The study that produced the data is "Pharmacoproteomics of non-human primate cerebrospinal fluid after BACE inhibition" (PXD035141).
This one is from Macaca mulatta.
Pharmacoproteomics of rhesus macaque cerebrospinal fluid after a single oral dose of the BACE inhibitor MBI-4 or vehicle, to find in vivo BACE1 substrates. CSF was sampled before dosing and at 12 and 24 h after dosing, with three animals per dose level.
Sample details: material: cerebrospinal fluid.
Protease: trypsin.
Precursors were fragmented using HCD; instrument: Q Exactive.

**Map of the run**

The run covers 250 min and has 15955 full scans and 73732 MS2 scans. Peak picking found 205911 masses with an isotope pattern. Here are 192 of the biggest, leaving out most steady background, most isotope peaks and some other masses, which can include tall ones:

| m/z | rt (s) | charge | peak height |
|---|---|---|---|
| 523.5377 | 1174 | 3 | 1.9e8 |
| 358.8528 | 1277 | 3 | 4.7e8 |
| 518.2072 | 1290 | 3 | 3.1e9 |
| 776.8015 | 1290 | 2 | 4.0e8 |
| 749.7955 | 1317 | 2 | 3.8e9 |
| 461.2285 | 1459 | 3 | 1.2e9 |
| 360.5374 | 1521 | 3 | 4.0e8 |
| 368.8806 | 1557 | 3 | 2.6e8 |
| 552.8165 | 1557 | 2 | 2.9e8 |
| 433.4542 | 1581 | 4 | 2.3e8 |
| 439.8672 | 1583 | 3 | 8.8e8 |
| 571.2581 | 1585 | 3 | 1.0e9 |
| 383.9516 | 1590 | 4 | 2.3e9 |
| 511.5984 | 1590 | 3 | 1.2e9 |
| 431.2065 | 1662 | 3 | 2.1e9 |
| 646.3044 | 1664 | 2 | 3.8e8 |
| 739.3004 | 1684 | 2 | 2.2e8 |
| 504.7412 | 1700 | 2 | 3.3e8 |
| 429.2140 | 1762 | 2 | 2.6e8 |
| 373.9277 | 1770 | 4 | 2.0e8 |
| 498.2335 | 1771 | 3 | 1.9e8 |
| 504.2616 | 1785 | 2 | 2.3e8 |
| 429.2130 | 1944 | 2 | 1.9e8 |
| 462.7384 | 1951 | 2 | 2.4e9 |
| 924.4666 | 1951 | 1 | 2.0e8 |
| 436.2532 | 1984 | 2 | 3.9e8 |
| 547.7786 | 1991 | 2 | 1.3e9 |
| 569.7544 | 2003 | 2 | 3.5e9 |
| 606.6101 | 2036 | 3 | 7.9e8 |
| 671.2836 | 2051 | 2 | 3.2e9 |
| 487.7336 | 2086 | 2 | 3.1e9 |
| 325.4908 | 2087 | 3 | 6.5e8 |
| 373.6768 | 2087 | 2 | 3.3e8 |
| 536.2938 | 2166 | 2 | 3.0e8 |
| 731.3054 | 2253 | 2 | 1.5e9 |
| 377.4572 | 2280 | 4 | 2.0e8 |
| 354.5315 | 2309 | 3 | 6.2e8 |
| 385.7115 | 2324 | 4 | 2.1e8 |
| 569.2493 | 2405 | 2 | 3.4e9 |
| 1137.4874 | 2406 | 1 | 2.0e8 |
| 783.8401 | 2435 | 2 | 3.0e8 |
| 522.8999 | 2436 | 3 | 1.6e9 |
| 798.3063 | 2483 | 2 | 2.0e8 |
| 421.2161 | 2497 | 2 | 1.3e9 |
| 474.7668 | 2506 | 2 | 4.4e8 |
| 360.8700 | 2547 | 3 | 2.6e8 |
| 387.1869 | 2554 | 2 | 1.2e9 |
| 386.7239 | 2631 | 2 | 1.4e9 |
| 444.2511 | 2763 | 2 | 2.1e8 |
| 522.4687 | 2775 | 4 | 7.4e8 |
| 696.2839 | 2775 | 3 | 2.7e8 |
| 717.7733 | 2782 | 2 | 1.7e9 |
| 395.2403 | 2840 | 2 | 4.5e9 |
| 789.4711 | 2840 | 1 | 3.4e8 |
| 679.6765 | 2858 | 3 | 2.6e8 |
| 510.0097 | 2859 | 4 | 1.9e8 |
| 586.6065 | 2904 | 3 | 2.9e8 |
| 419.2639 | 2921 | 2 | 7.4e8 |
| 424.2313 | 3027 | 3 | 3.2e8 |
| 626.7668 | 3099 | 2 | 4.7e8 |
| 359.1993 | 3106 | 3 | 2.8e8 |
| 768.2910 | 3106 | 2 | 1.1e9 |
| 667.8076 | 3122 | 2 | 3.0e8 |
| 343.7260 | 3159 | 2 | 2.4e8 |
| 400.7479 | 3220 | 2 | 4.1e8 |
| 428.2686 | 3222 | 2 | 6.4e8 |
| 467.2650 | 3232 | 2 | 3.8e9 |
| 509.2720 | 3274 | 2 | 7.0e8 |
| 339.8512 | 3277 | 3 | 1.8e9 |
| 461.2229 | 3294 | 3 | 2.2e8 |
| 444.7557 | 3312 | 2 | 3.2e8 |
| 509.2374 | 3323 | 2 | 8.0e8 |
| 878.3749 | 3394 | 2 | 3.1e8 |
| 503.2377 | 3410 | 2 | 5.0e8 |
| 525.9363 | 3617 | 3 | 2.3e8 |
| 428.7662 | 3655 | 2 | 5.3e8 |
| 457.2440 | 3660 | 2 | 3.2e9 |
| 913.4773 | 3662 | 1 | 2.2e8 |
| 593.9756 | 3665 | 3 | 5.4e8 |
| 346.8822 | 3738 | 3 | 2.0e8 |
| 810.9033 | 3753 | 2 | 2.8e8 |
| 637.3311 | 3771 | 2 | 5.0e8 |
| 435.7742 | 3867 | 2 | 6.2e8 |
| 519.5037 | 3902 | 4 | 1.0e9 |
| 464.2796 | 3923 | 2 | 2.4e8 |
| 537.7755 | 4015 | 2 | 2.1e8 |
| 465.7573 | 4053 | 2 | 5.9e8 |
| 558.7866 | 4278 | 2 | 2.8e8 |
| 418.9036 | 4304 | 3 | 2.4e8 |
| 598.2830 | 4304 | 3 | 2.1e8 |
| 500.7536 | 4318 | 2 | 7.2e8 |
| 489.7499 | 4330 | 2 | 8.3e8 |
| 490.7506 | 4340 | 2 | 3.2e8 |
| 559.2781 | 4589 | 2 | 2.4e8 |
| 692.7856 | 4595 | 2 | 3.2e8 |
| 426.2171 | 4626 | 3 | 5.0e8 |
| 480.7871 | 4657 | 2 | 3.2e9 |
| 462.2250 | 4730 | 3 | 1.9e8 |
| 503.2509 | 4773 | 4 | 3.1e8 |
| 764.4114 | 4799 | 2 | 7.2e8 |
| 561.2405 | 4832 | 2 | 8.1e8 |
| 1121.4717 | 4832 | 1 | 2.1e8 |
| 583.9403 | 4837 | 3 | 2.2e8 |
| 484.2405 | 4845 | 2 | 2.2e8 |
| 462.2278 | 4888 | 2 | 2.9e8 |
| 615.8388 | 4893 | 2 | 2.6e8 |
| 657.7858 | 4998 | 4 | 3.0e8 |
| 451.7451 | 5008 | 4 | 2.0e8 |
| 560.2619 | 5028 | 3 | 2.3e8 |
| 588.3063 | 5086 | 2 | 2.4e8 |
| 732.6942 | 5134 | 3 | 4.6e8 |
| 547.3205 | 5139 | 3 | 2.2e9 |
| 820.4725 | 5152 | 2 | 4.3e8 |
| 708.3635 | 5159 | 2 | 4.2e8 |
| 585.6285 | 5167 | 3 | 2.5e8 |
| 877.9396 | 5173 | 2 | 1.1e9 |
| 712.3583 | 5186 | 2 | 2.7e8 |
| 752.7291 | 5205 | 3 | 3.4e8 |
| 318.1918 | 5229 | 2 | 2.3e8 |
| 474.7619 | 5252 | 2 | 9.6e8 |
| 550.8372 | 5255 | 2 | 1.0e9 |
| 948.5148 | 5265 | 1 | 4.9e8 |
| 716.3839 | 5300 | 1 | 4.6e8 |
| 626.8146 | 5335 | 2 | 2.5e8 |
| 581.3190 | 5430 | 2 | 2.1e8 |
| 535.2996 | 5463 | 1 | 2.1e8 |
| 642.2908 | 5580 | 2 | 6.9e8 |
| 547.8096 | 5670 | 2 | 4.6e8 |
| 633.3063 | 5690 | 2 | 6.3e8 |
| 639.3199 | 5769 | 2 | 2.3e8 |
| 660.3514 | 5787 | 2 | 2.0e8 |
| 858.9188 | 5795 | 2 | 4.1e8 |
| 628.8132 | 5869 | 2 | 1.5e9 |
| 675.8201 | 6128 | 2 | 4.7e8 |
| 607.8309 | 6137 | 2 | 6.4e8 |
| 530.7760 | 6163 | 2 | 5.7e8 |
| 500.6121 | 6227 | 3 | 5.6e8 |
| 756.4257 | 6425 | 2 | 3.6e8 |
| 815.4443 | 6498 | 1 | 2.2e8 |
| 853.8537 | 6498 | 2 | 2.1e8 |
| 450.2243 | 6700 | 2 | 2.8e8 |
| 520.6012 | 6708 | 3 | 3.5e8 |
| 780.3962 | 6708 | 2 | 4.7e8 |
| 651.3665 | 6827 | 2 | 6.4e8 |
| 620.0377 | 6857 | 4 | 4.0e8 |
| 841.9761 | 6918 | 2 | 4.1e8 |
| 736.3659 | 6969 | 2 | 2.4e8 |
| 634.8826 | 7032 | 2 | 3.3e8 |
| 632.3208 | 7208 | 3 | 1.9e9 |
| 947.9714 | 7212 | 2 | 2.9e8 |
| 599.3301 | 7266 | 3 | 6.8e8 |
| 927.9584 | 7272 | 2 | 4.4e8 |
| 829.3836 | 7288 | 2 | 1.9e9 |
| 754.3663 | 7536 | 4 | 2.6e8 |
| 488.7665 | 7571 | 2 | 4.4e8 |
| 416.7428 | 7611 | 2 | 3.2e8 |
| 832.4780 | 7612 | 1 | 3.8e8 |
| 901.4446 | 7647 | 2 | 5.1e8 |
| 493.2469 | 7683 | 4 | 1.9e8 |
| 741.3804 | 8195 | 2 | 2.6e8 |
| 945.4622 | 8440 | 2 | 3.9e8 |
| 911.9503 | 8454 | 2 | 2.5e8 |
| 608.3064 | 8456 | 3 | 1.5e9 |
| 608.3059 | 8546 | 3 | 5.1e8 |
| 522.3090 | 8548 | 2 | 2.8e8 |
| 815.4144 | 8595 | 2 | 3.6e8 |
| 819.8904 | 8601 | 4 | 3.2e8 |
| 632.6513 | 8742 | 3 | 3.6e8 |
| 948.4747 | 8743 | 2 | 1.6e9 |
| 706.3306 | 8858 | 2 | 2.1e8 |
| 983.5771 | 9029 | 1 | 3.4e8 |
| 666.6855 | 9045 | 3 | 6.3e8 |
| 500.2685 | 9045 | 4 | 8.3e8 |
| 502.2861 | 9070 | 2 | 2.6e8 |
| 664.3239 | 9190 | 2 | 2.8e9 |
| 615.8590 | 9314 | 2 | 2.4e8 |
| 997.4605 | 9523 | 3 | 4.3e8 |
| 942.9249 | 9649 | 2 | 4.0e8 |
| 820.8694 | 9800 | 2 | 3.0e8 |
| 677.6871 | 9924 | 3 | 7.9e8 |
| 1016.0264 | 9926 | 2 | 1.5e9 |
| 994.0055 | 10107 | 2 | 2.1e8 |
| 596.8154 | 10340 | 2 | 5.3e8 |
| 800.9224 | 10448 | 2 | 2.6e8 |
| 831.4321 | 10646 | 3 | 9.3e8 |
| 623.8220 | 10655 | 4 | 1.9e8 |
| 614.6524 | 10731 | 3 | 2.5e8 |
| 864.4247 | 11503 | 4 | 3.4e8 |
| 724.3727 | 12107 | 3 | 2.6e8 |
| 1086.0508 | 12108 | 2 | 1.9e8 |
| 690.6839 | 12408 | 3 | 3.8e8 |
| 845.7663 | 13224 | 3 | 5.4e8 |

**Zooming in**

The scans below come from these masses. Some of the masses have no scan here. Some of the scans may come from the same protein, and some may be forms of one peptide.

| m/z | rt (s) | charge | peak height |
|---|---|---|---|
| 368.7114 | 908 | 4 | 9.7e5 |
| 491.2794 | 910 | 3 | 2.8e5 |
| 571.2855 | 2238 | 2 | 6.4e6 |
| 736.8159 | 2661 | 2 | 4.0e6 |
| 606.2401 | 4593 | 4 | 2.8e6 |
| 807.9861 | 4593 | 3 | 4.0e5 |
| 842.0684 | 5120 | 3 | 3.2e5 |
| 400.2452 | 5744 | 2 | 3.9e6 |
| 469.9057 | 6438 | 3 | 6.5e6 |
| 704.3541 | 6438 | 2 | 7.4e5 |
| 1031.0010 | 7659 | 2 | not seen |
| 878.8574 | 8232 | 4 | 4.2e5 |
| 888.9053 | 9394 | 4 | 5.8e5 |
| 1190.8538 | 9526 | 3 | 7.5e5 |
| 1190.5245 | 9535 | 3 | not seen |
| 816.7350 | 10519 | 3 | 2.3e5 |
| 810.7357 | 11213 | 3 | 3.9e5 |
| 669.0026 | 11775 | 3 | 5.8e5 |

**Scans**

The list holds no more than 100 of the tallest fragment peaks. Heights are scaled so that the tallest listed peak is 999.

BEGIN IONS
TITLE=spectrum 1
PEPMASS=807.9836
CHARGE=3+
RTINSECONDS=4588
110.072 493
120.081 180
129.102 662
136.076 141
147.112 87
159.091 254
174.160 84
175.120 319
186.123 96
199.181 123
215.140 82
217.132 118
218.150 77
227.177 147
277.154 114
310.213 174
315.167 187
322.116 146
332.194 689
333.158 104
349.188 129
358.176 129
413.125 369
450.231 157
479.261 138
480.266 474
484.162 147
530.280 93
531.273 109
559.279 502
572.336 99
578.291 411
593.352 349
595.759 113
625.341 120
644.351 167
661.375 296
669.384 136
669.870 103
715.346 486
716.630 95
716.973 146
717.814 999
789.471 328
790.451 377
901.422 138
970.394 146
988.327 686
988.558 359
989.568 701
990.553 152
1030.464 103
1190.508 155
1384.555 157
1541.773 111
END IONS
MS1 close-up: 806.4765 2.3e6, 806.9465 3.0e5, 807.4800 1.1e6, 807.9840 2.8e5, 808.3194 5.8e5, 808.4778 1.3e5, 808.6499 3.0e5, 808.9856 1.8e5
Marked peaks:
mz,ion
110.072,imm H
120.081,imm F
159.091,imm W
175.120,y1
358.176,y6²⁺
413.125,b3
450.231,y4
484.162,b4
578.291,y5
595.759,y9²⁺
715.346,y6
717.814,y11²⁺
901.422,y7
988.327,b8
1030.464,y8
1190.508,y9
Peptide candidates:
1. DC[Carbamidomethyl]HAC[Carbamidomethyl]TQDPFC[Carbamidomethyl]EWHQSTSR: near certain, 99%
Protein: Multiple epidermal growth factor-like domains protein 8 (MEGF8, A0A1D5Q5S1)

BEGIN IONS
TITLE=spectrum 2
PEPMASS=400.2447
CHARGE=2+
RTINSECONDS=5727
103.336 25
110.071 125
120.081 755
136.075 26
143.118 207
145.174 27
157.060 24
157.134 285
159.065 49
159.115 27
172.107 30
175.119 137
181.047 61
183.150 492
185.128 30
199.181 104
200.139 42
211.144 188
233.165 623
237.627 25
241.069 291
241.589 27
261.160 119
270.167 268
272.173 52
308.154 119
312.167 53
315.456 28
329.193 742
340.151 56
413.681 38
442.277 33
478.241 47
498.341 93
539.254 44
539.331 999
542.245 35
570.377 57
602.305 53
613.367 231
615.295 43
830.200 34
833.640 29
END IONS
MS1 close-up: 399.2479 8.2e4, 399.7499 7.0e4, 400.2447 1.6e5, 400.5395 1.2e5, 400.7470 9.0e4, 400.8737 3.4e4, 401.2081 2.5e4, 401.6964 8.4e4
Marked peaks:
mz,ion
120.081,imm F
175.119,y1
183.150,PL-CO internal
211.144,PL internal
233.165,a2
261.160,b2
270.167,y5²⁺
312.167,y3-NH3
329.193,y3
442.277,y4
539.331,y5
Peptide candidates:
1. LFPLPGR: toss-up, 60%
Protein: Multiple epidermal growth factor-like domains protein 8 (MEGF8, A0A1D5Q5S1), if the peptide is right

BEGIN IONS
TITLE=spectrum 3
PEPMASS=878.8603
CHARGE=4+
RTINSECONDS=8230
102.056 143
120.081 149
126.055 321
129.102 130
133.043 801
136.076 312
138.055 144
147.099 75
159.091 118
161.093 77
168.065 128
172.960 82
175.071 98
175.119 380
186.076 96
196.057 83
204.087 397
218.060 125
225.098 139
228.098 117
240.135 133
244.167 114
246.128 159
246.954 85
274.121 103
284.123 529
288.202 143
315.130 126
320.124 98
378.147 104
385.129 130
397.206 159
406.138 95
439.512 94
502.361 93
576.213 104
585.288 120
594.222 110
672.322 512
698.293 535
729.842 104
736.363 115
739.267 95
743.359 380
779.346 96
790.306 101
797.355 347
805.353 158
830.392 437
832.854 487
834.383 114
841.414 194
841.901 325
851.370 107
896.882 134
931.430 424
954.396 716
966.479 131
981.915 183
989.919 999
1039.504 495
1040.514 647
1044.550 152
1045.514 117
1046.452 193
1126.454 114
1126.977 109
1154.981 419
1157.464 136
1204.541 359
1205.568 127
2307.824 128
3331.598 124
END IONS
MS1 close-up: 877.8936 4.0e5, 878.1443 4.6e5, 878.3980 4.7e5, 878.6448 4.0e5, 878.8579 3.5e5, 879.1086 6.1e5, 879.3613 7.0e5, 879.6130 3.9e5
Marked peaks:
mz,ion
133.043,imm C(cam)
136.076,imm Y
159.091,imm W
175.071,b2
175.119,y1
218.060,GC[Carbamidomethyl] internal
228.098,b3-H2O
246.128,C[Carbamidomethyl]L-CO internal
274.121,C[Carbamidomethyl]L internal
288.202,y2
315.130,ADQ internal
385.129,SC[Carbamidomethyl]H internal
406.138,b4
576.213,b6-H2O
585.288,y4
594.222,b6
672.322,y5
739.267,b7-H2O
743.359,y6
830.392,y7
832.854,y14²⁺
896.882,y15²⁺
931.430,y8
954.396,y16²⁺
989.919,y17²⁺
1046.452,y18²⁺
1154.981,y20²⁺
1204.541,y10
Peptide candidates:
1. SSAC[Carbamidomethyl]TSYSSC[Carbamidomethyl]LGC[Carbamidomethyl]LADQGC[Carbamidomethyl]GWC[Carbamidomethyl]LTSASC[Carbamidomethyl]HLR: near certain, 99%
Protein: Multiple epidermal growth factor-like domains protein 8 (MEGF8, A0A1D5Q5S1)

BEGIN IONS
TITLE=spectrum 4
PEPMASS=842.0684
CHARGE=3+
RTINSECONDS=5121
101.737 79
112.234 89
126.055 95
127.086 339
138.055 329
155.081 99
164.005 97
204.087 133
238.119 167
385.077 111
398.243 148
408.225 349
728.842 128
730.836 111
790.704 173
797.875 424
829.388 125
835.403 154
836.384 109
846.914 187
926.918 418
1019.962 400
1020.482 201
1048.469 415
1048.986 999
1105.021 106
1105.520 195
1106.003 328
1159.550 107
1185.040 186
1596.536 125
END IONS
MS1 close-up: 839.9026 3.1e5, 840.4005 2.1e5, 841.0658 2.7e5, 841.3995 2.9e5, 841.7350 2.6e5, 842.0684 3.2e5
Marked peaks:
mz,ion
127.086,a2
155.081,b2
408.225,b5-H2O
728.842,y12²⁺
835.403,precursor-NH3³⁺
846.914,y14²⁺
926.918,y15²⁺
1019.962,y16²⁺
1048.469,y17²⁺
1105.021,y18²⁺
1105.520,y18²⁺ iso1
Peptide candidates:
1. GPGTLGWC[Carbamidomethyl]VHNESC[Carbamidomethyl]LPRPEQAR with an M+3 precursor: very likely, 90%
Protein: Multiple epidermal growth factor-like domains protein 8 (MEGF8, A0A1D5Q5S1)

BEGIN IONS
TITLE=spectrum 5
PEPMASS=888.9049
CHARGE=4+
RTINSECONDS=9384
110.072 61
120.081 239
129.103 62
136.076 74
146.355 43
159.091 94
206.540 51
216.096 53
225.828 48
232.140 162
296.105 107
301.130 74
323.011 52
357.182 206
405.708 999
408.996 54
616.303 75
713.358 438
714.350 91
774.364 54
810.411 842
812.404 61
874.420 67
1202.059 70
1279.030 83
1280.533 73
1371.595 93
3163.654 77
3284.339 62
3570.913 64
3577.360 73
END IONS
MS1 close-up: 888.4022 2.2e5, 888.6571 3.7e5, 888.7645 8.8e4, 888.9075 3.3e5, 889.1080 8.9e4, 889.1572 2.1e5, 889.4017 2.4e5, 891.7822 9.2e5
Marked peaks:
mz,ion
110.072,imm H
120.081,imm F
136.076,imm Y
159.091,imm W
216.096,SGA internal
232.140,y2
296.105,a2
301.130,YH internal
357.182,y7²⁺
405.708,y8²⁺
616.303,y6
713.358,y7
810.411,y8
812.404,y16²⁺
1279.030,b21²⁺
Peptide candidates:
1. C[Carbamidomethyl]YEDGIFFYHLGC[Carbamidomethyl]HQWVSGAELAPPGTPEGR with an M+2 precursor: toss-up, 60%
Protein: Multiple epidermal growth factor-like domains protein 8 (MEGF8, A0A1D5Q5S1), if the peptide is right

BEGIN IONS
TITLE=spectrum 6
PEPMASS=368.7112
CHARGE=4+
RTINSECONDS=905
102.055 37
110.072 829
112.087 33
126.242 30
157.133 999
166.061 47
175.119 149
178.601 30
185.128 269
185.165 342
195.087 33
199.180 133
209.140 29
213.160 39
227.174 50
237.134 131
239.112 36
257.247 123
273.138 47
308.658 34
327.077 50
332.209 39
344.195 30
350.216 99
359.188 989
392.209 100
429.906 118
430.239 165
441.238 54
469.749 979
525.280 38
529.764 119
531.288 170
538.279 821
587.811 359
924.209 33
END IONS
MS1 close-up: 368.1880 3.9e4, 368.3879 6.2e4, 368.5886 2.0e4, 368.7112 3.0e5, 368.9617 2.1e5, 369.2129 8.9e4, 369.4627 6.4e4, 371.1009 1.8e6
Marked peaks:
mz,ion
110.072,imm H
112.087,imm R-NH3
157.133,a2
175.119,y1
185.128,b2
185.165,LV-CO internal
195.087,HG internal
199.180,LL-CO internal
209.140,VH-CO internal
213.160,LV internal
227.174,LL internal
237.134,VH internal
344.195,y6²⁺
350.216,LVH internal
359.188,y10³⁺
392.209,y11³⁺
429.906,y12³⁺
430.239,y12³⁺ iso1
441.238,y8²⁺
469.749,y9²⁺
529.764,y10-NH3²⁺
531.288,y5
538.279,y10²⁺
587.811,y11²⁺
Peptide candidates:
1. ALLVHGGHRPSTAR: near certain, 99%
Protein: Multiple epidermal growth factor-like domains protein 8 (MEGF8, A0A1D5Q5S1)

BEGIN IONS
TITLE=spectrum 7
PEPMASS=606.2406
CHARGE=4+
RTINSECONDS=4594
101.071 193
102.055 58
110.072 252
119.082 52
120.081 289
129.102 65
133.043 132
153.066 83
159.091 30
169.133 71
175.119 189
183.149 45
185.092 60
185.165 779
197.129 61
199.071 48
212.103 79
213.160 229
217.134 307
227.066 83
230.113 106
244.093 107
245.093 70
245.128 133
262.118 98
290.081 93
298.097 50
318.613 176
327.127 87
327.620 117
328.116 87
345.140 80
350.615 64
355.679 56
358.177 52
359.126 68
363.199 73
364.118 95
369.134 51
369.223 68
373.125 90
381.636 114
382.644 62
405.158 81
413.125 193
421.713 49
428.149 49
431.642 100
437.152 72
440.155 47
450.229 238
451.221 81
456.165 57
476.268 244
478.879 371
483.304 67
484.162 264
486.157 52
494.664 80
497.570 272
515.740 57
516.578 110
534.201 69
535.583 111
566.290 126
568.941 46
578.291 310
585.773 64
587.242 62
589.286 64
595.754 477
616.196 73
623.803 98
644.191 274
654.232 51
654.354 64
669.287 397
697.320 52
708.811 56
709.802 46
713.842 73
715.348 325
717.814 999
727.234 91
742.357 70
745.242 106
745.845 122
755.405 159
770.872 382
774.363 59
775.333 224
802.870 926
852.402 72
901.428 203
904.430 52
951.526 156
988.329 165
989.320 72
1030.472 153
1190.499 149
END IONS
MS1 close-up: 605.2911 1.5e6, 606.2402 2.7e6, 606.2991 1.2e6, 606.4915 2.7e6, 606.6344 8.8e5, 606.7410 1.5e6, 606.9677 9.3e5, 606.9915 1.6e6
The same neutral mass as scan 1, in a different charge state and at about the same time. Shared peaks include that scan's y5, y6, y6²⁺, y7, y8, y9, y9²⁺ and y11²⁺.
Marked peaks:
mz,ion
101.071,imm Q
102.055,imm E
110.072,imm H
120.081,imm F
133.043,imm C(cam)
159.091,imm W
175.119,y1
212.103,TQ-H2O internal
230.113,TQ internal
244.093,QD internal
245.128,y2-NH3
290.081,C[Carbamidomethyl]E internal
298.097,C[Carbamidomethyl]H internal
327.127,TQD-H2O internal
345.140,TQD internal
358.177,y6²⁺
363.199,y3
364.118,b6-H2O²⁺
369.134,C[Carbamidomethyl]HA internal
373.125,b6²⁺
405.158,PFC[Carbamidomethyl] internal
413.125,b3
428.149,b7-H2O²⁺
437.152,b7²⁺
450.229,y4
451.221,y7²⁺
456.165,a4
478.879,y11³⁺
484.162,b4
486.157,b8-NH3²⁺
494.664,b8²⁺
515.740,y8²⁺
534.201,PFC[Carbamidomethyl]E internal
578.291,y5
587.242,y9-NH3²⁺
595.754,y9²⁺
616.196,a5
644.191,b5
669.287,y10²⁺
708.811,y11-H2O²⁺
715.348,y6
717.814,y11²⁺
727.234,b6-H2O
745.242,b6
775.333,y12²⁺
901.428,y7
988.329,b8
1030.472,y8
1190.499,y9
Peptide candidates:
1. DC[Carbamidomethyl]HAC[Carbamidomethyl]TQDPFC[Carbamidomethyl]EWHQSTSR: near certain, 99%
Protein: Multiple epidermal growth factor-like domains protein 8 (MEGF8, A0A1D5Q5S1)

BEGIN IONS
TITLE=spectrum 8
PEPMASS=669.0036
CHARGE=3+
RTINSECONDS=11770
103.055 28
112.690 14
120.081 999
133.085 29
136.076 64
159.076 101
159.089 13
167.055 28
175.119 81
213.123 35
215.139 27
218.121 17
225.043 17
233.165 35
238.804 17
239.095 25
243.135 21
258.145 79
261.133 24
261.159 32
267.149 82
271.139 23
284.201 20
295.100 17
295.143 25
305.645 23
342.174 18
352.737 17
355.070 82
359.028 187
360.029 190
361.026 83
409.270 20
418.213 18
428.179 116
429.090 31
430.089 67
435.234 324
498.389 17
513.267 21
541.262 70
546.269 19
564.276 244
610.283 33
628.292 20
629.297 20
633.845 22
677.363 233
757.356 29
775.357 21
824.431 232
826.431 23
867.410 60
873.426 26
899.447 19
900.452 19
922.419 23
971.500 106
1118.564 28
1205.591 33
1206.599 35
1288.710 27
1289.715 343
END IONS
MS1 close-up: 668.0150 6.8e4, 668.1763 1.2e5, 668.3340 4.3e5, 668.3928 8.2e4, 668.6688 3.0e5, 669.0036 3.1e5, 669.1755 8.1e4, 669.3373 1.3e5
Marked peaks:
mz,ion
120.081,imm F
136.076,imm Y
159.076,b2
175.119,y1
215.139,EI-CO internal
218.121,y3²⁺
233.165,FL-CO internal
243.135,EI internal
258.145,b3
261.159,FL internal
267.149,FF-CO internal
295.143,FF internal
418.213,y3-NH3
428.179,PGGSE internal
435.234,y3
541.262,PGGSEI internal
546.269,y4-H2O
564.276,y4
677.363,y5
824.431,y6
867.410,b10-H2O
873.426,y15²⁺
971.500,y7
1118.564,y8
1205.591,y9
1206.599,y9 iso1
Peptide candidates:
1. TGVPGGSEISFFFLEPYR with an M+2 precursor: near certain, 99%
Protein: Multiple epidermal growth factor-like domains protein 8 (MEGF8, A0A1D5Q5S1)

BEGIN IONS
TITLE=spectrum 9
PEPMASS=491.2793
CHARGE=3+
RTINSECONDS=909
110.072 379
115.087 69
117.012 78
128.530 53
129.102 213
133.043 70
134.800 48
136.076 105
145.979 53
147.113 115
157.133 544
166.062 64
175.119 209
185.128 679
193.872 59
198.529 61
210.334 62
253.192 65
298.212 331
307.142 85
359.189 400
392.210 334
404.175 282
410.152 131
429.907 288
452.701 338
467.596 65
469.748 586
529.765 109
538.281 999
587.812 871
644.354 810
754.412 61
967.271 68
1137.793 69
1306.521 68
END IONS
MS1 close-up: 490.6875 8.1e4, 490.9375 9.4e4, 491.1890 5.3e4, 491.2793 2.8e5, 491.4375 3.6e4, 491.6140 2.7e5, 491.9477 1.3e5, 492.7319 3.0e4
Same neutral mass as scan 6, at another charge and at about the same time. Shared peaks include that scan's b2, y1, y9²⁺, y10²⁺, y11²⁺, y11³⁺ and y12³⁺.
Marked peaks:
mz,ion
110.072,imm H
157.133,a2
175.119,y1
185.128,b2
298.212,b3
392.210,y11³⁺
429.907,y12³⁺
469.748,y9²⁺
529.765,y10-NH3²⁺
538.281,y10²⁺
587.812,y11²⁺
644.354,y12²⁺
Peptide candidates:
1. ALLVHGGHRPSTAR: very likely, 90%
Protein: Multiple epidermal growth factor-like domains protein 8 (MEGF8, A0A1D5Q5S1)

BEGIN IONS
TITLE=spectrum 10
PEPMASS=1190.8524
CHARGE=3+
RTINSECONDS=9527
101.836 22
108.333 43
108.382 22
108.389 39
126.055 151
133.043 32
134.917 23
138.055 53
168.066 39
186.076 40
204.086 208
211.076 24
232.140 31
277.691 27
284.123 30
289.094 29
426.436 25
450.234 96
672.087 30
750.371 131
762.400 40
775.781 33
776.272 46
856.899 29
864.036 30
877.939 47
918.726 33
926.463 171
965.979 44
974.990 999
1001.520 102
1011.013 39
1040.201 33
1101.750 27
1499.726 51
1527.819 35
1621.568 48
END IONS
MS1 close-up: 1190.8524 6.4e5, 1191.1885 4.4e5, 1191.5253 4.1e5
Marked peaks:
mz,ion
133.043,imm C(cam)
232.140,y2
289.094,C[Carbamidomethyl]Q internal
450.234,PPPGT internal
750.371,y15²⁺
762.400,y7
877.939,y18²⁺
926.463,y19²⁺
965.979,y20-H2O²⁺
974.990,y20²⁺
1001.520,y10
1499.726,y15
1621.568,b14
Peptide candidates:
1. DPEC[Carbamidomethyl]SWC[Carbamidomethyl]QGAC[Carbamidomethyl]QAAPPPGTPLGAC[Carbamidomethyl]PAASC[Carbamidomethyl]LGLGR with an M+1 precursor: toss-up, 60%
Protein: Multiple epidermal growth factor-like domains protein 8 (MEGF8, A0A1D5Q5S1), if the peptide is right

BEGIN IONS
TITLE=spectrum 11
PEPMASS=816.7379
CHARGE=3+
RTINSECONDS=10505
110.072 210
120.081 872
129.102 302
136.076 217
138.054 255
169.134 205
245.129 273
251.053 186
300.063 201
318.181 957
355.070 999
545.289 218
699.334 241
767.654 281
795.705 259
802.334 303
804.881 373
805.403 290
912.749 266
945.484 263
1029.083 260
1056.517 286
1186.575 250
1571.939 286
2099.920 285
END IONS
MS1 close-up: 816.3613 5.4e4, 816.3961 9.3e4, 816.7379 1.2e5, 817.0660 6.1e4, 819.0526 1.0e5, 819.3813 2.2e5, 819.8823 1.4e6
Marked peaks:
mz,ion
120.081,imm F
136.076,imm Y
318.181,b3
699.334,y14²⁺
804.881,y17²⁺
945.484,y8
1056.517,y21-NH3²⁺
1186.575,y11
Peptide candidates:
1. GFIYPM[Oxidation]LPGGPGGPGSEDVAVWAR with an M+2 precursor: toss-up, 50%
2. GFIYP[Oxidation]MLPGGPGGPGSEDVAVWAR with an M+2 precursor: long shot, 5%
The site of the modification is ambiguous.
Protein: Multiple epidermal growth factor-like domains protein 8 (MEGF8, A0A1D5Q5S1), if the peptide is right

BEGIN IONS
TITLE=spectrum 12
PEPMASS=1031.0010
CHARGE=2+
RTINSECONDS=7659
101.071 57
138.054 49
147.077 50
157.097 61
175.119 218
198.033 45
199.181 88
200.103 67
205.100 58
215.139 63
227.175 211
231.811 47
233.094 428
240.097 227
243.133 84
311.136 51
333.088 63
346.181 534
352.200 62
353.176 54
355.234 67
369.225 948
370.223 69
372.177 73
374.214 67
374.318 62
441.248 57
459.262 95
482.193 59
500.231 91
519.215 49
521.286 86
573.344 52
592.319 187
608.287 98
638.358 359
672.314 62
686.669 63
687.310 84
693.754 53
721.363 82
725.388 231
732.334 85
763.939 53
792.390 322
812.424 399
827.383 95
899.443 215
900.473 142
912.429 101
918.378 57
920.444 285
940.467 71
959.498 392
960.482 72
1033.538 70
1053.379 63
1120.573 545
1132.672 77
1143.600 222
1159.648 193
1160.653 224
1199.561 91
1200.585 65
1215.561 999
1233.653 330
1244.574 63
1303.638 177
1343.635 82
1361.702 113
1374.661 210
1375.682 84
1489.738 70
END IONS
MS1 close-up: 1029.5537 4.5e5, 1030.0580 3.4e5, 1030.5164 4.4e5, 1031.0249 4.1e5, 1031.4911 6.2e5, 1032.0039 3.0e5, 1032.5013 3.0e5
Marked peaks:
mz,ion
101.071,imm Q
175.119,y1
199.181,a2
227.175,b2
333.088,GDC[Carbamidomethyl] internal
352.200,y3-NH3
369.225,y3
638.358,y6
687.310,b6
725.388,y7
812.424,y8
918.378,b8
959.498,y9
1143.600,y11
1303.638,y12
1374.661,y13
Peptide candidates:
1. LLGDC[Carbamidomethyl]QAC[Carbamidomethyl]LAFSSPTAPPR: near certain, 99%
Protein: Multiple epidermal growth factor-like domains protein 8 (MEGF8, A0A1D5Q5S1)

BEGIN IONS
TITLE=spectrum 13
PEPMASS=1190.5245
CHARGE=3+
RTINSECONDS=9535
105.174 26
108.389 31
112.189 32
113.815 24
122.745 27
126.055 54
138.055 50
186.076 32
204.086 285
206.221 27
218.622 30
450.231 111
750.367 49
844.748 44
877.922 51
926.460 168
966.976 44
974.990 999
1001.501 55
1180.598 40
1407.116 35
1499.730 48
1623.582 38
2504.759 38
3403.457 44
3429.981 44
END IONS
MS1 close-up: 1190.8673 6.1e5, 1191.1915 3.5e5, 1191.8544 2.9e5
Marked peaks:
mz,ion
450.231,PPPGT internal
750.367,y15²⁺
877.922,y18²⁺
926.460,y19²⁺
974.990,y20²⁺
1001.501,y10
1499.730,y15
Peptide candidates:
1. DPEC[Carbamidomethyl]SWC[Carbamidomethyl]QGAC[Carbamidomethyl]QAAPPPGTPLGAC[Carbamidomethyl]PAASC[Carbamidomethyl]LGLGR: toss-up, 60%
Protein: Multiple epidermal growth factor-like domains protein 8 (MEGF8, A0A1D5Q5S1), if the peptide is right

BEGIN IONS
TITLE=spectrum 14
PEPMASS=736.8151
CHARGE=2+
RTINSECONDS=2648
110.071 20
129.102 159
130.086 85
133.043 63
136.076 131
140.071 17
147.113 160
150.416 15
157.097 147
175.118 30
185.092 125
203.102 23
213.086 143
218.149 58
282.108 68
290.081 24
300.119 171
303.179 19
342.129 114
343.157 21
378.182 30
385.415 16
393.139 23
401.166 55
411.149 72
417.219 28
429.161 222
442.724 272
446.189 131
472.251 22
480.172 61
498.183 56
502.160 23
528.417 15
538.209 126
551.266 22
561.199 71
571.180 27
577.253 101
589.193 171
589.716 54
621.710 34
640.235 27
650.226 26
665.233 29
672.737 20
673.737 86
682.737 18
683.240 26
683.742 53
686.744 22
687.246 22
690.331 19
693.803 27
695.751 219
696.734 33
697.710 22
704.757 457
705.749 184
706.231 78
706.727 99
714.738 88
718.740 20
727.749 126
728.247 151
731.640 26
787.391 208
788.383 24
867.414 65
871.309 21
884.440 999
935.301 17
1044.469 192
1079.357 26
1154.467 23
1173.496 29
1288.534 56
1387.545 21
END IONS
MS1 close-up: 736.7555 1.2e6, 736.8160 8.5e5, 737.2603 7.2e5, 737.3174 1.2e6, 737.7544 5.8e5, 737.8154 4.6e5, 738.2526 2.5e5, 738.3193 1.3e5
Marked peaks:
mz,ion
133.043,imm C(cam)
157.097,a2
175.118,y1
185.092,b2
213.086,PD internal
282.108,b3-H2O
290.081,EC[Carbamidomethyl] internal
300.119,b3
303.179,y2
342.129,PDE internal
401.166,a4
411.149,b4-H2O
417.219,y3
429.161,b4
442.724,y7²⁺
502.160,PDEC[Carbamidomethyl] internal
561.199,a5
571.180,b5-H2O
577.253,y4
589.193,b5
690.331,y5
787.391,y6
867.414,y7-NH3
884.440,y7
1044.469,y8
1288.534,y10
Peptide candidates:
1. SPDEC[Carbamidomethyl]PPLC[Carbamidomethyl]NQR: near certain, 99%
Protein: Multiple epidermal growth factor-like domains protein 8 (MEGF8, A0A1D5Q5S1)

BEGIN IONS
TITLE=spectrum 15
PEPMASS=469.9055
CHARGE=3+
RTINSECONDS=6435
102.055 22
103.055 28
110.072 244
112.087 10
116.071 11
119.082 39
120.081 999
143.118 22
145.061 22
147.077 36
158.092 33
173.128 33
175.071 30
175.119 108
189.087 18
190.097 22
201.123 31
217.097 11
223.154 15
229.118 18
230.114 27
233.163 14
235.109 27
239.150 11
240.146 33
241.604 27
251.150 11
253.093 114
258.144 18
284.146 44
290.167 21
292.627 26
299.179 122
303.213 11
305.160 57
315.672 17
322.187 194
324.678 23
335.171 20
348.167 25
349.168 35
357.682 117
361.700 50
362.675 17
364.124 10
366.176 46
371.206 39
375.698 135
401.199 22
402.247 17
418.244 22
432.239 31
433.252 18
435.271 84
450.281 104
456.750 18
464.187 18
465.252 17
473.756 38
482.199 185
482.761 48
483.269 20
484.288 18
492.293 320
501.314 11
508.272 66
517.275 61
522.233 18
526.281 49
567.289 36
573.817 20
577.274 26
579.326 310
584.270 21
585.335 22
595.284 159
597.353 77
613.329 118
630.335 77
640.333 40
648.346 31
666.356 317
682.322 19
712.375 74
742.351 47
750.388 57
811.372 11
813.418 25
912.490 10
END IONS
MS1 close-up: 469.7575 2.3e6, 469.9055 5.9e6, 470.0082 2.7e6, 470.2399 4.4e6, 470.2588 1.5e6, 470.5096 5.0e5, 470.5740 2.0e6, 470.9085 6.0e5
Marked peaks:
mz,ion
110.072,imm H
112.087,imm R-NH3
120.081,imm F
145.061,SG internal
147.077,SS-CO internal
158.092,y1-NH3
175.071,SS internal
175.119,y1
201.123,DL-CO internal
217.097,FS-H2O internal
229.118,DL internal
230.114,b2
235.109,FS internal
241.604,b4²⁺
253.093,HD internal
258.144,SGL internal
290.167,y5²⁺
305.160,y2-NH3
322.187,y2
324.678,y6-H2O²⁺
362.675,b6-H2O²⁺
366.176,HDL internal
418.244,y3-NH3
435.271,y3
464.187,b4-H2O
482.199,b4
492.293,y4
567.289,a5
577.274,b5-H2O
579.326,y5
595.284,b5
648.346,y6-H2O
666.356,y6
742.351,b6
811.372,b7-H2O
813.418,y7
Peptide candidates:
1. TQHDLFSSGLFR: near certain, 99%
Protein: Multiple epidermal growth factor-like domains protein 8 (MEGF8, A0A1D5Q5S1)
Likely also present: VRDIEHLTSLDFFRK, charge 4, m/z 469.76; its peaks: y2 303.213, b3 371.206, y3 450.281, b4 484.288, y4 597.353, b5 613.329, y5 712.375, b6 750.388, y7 912.490

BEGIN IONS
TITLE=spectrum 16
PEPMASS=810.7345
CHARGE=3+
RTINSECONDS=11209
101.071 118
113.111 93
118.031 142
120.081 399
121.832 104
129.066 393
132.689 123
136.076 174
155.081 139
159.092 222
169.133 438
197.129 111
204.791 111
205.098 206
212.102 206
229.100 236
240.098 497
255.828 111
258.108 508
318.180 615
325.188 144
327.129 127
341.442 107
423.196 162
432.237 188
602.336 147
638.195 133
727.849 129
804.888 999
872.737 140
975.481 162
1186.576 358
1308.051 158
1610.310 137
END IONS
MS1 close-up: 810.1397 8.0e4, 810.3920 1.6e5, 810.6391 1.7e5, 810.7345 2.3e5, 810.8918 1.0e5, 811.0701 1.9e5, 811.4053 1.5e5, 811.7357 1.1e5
Marked peaks:
mz,ion
120.081,imm F
136.076,imm Y
155.081,PG internal
159.092,imm W
205.098,b2
212.102,PGG internal
229.100,PM internal
318.180,b3
325.188,LPGG internal
423.196,PGGPGG internal
432.237,y3
602.336,y5
727.849,y15²⁺
804.888,y17²⁺
975.481,y20²⁺
1186.576,y11
Peptide candidates:
1. GFIYPMLPGGPGGPGSEDVAVWAR: very likely, 90%
Protein: Multiple epidermal growth factor-like domains protein 8 (MEGF8, A0A1D5Q5S1)

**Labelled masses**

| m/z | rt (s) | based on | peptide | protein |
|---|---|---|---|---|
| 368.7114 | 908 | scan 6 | ALLVHGGHRPSTAR | MEGF8 |
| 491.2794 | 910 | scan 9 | ALLVHGGHRPSTAR | MEGF8 |
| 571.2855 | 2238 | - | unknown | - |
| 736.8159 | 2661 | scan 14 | SPDEC[Carbamidomethyl]PPLC[Carbamidomethyl]NQR | MEGF8 |
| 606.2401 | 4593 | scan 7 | DC[Carbamidomethyl]HAC[Carbamidomethyl]TQDPFC[Carbamidomethyl]EWHQSTSR | MEGF8 |
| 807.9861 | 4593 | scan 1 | DC[Carbamidomethyl]HAC[Carbamidomethyl]TQDPFC[Carbamidomethyl]EWHQSTSR | MEGF8 |
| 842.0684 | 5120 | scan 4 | GPGTLGWC[Carbamidomethyl]VHNESC[Carbamidomethyl]LPRPEQAR with an M+3 precursor | MEGF8 |
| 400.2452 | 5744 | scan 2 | LFPLPGR (uncertain) | MEGF8, if the peptide is right |
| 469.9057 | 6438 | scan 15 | TQHDLFSSGLFR | MEGF8 |
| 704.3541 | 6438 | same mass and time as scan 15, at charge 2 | TQHDLFSSGLFR | MEGF8 |
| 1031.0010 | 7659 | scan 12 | LLGDC[Carbamidomethyl]QAC[Carbamidomethyl]LAFSSPTAPPR | MEGF8 |
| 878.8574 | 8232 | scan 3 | SSAC[Carbamidomethyl]TSYSSC[Carbamidomethyl]LGC[Carbamidomethyl]LADQGC[Carbamidomethyl]GWC[Carbamidomethyl]LTSASC[Carbamidomethyl]HLR | MEGF8 |
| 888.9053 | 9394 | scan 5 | C[Carbamidomethyl]YEDGIFFYHLGC[Carbamidomethyl]HQWVSGAELAPPGTPEGR with an M+2 precursor (uncertain) | MEGF8, if the peptide is right |
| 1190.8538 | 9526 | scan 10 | DPEC[Carbamidomethyl]SWC[Carbamidomethyl]QGAC[Carbamidomethyl]QAAPPPGTPLGAC[Carbamidomethyl]PAASC[Carbamidomethyl]LGLGR with an M+1 precursor (uncertain) | MEGF8, if the peptide is right |
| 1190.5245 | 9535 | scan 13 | DPEC[Carbamidomethyl]SWC[Carbamidomethyl]QGAC[Carbamidomethyl]QAAPPPGTPLGAC[Carbamidomethyl]PAASC[Carbamidomethyl]LGLGR (uncertain) | MEGF8, if the peptide is right |
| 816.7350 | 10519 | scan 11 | GFIYPM[Oxidation]LPGGPGGPGSEDVAVWAR with an M+2 precursor (uncertain) | MEGF8, if the peptide is right |
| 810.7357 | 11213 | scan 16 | GFIYPMLPGGPGGPGSEDVAVWAR | MEGF8 |
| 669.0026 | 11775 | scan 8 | TGVPGGSEISFFFLEPYR with an M+2 precursor | MEGF8 |

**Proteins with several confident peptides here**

- Scans 1, 3, 4, 6, 7, 8, 9, 12, 14, 15 and 16: 9 peptides of Multiple epidermal growth factor-like domains protein 8 (MEGF8, A0A1D5Q5S1). These scans cover residues 354-365, 402-415, 608-648, 724-747, 827-875, 906-924 and 942-953 of its 2789 residues. Scans 2, 5, 10, 11 and 13 may belong here too.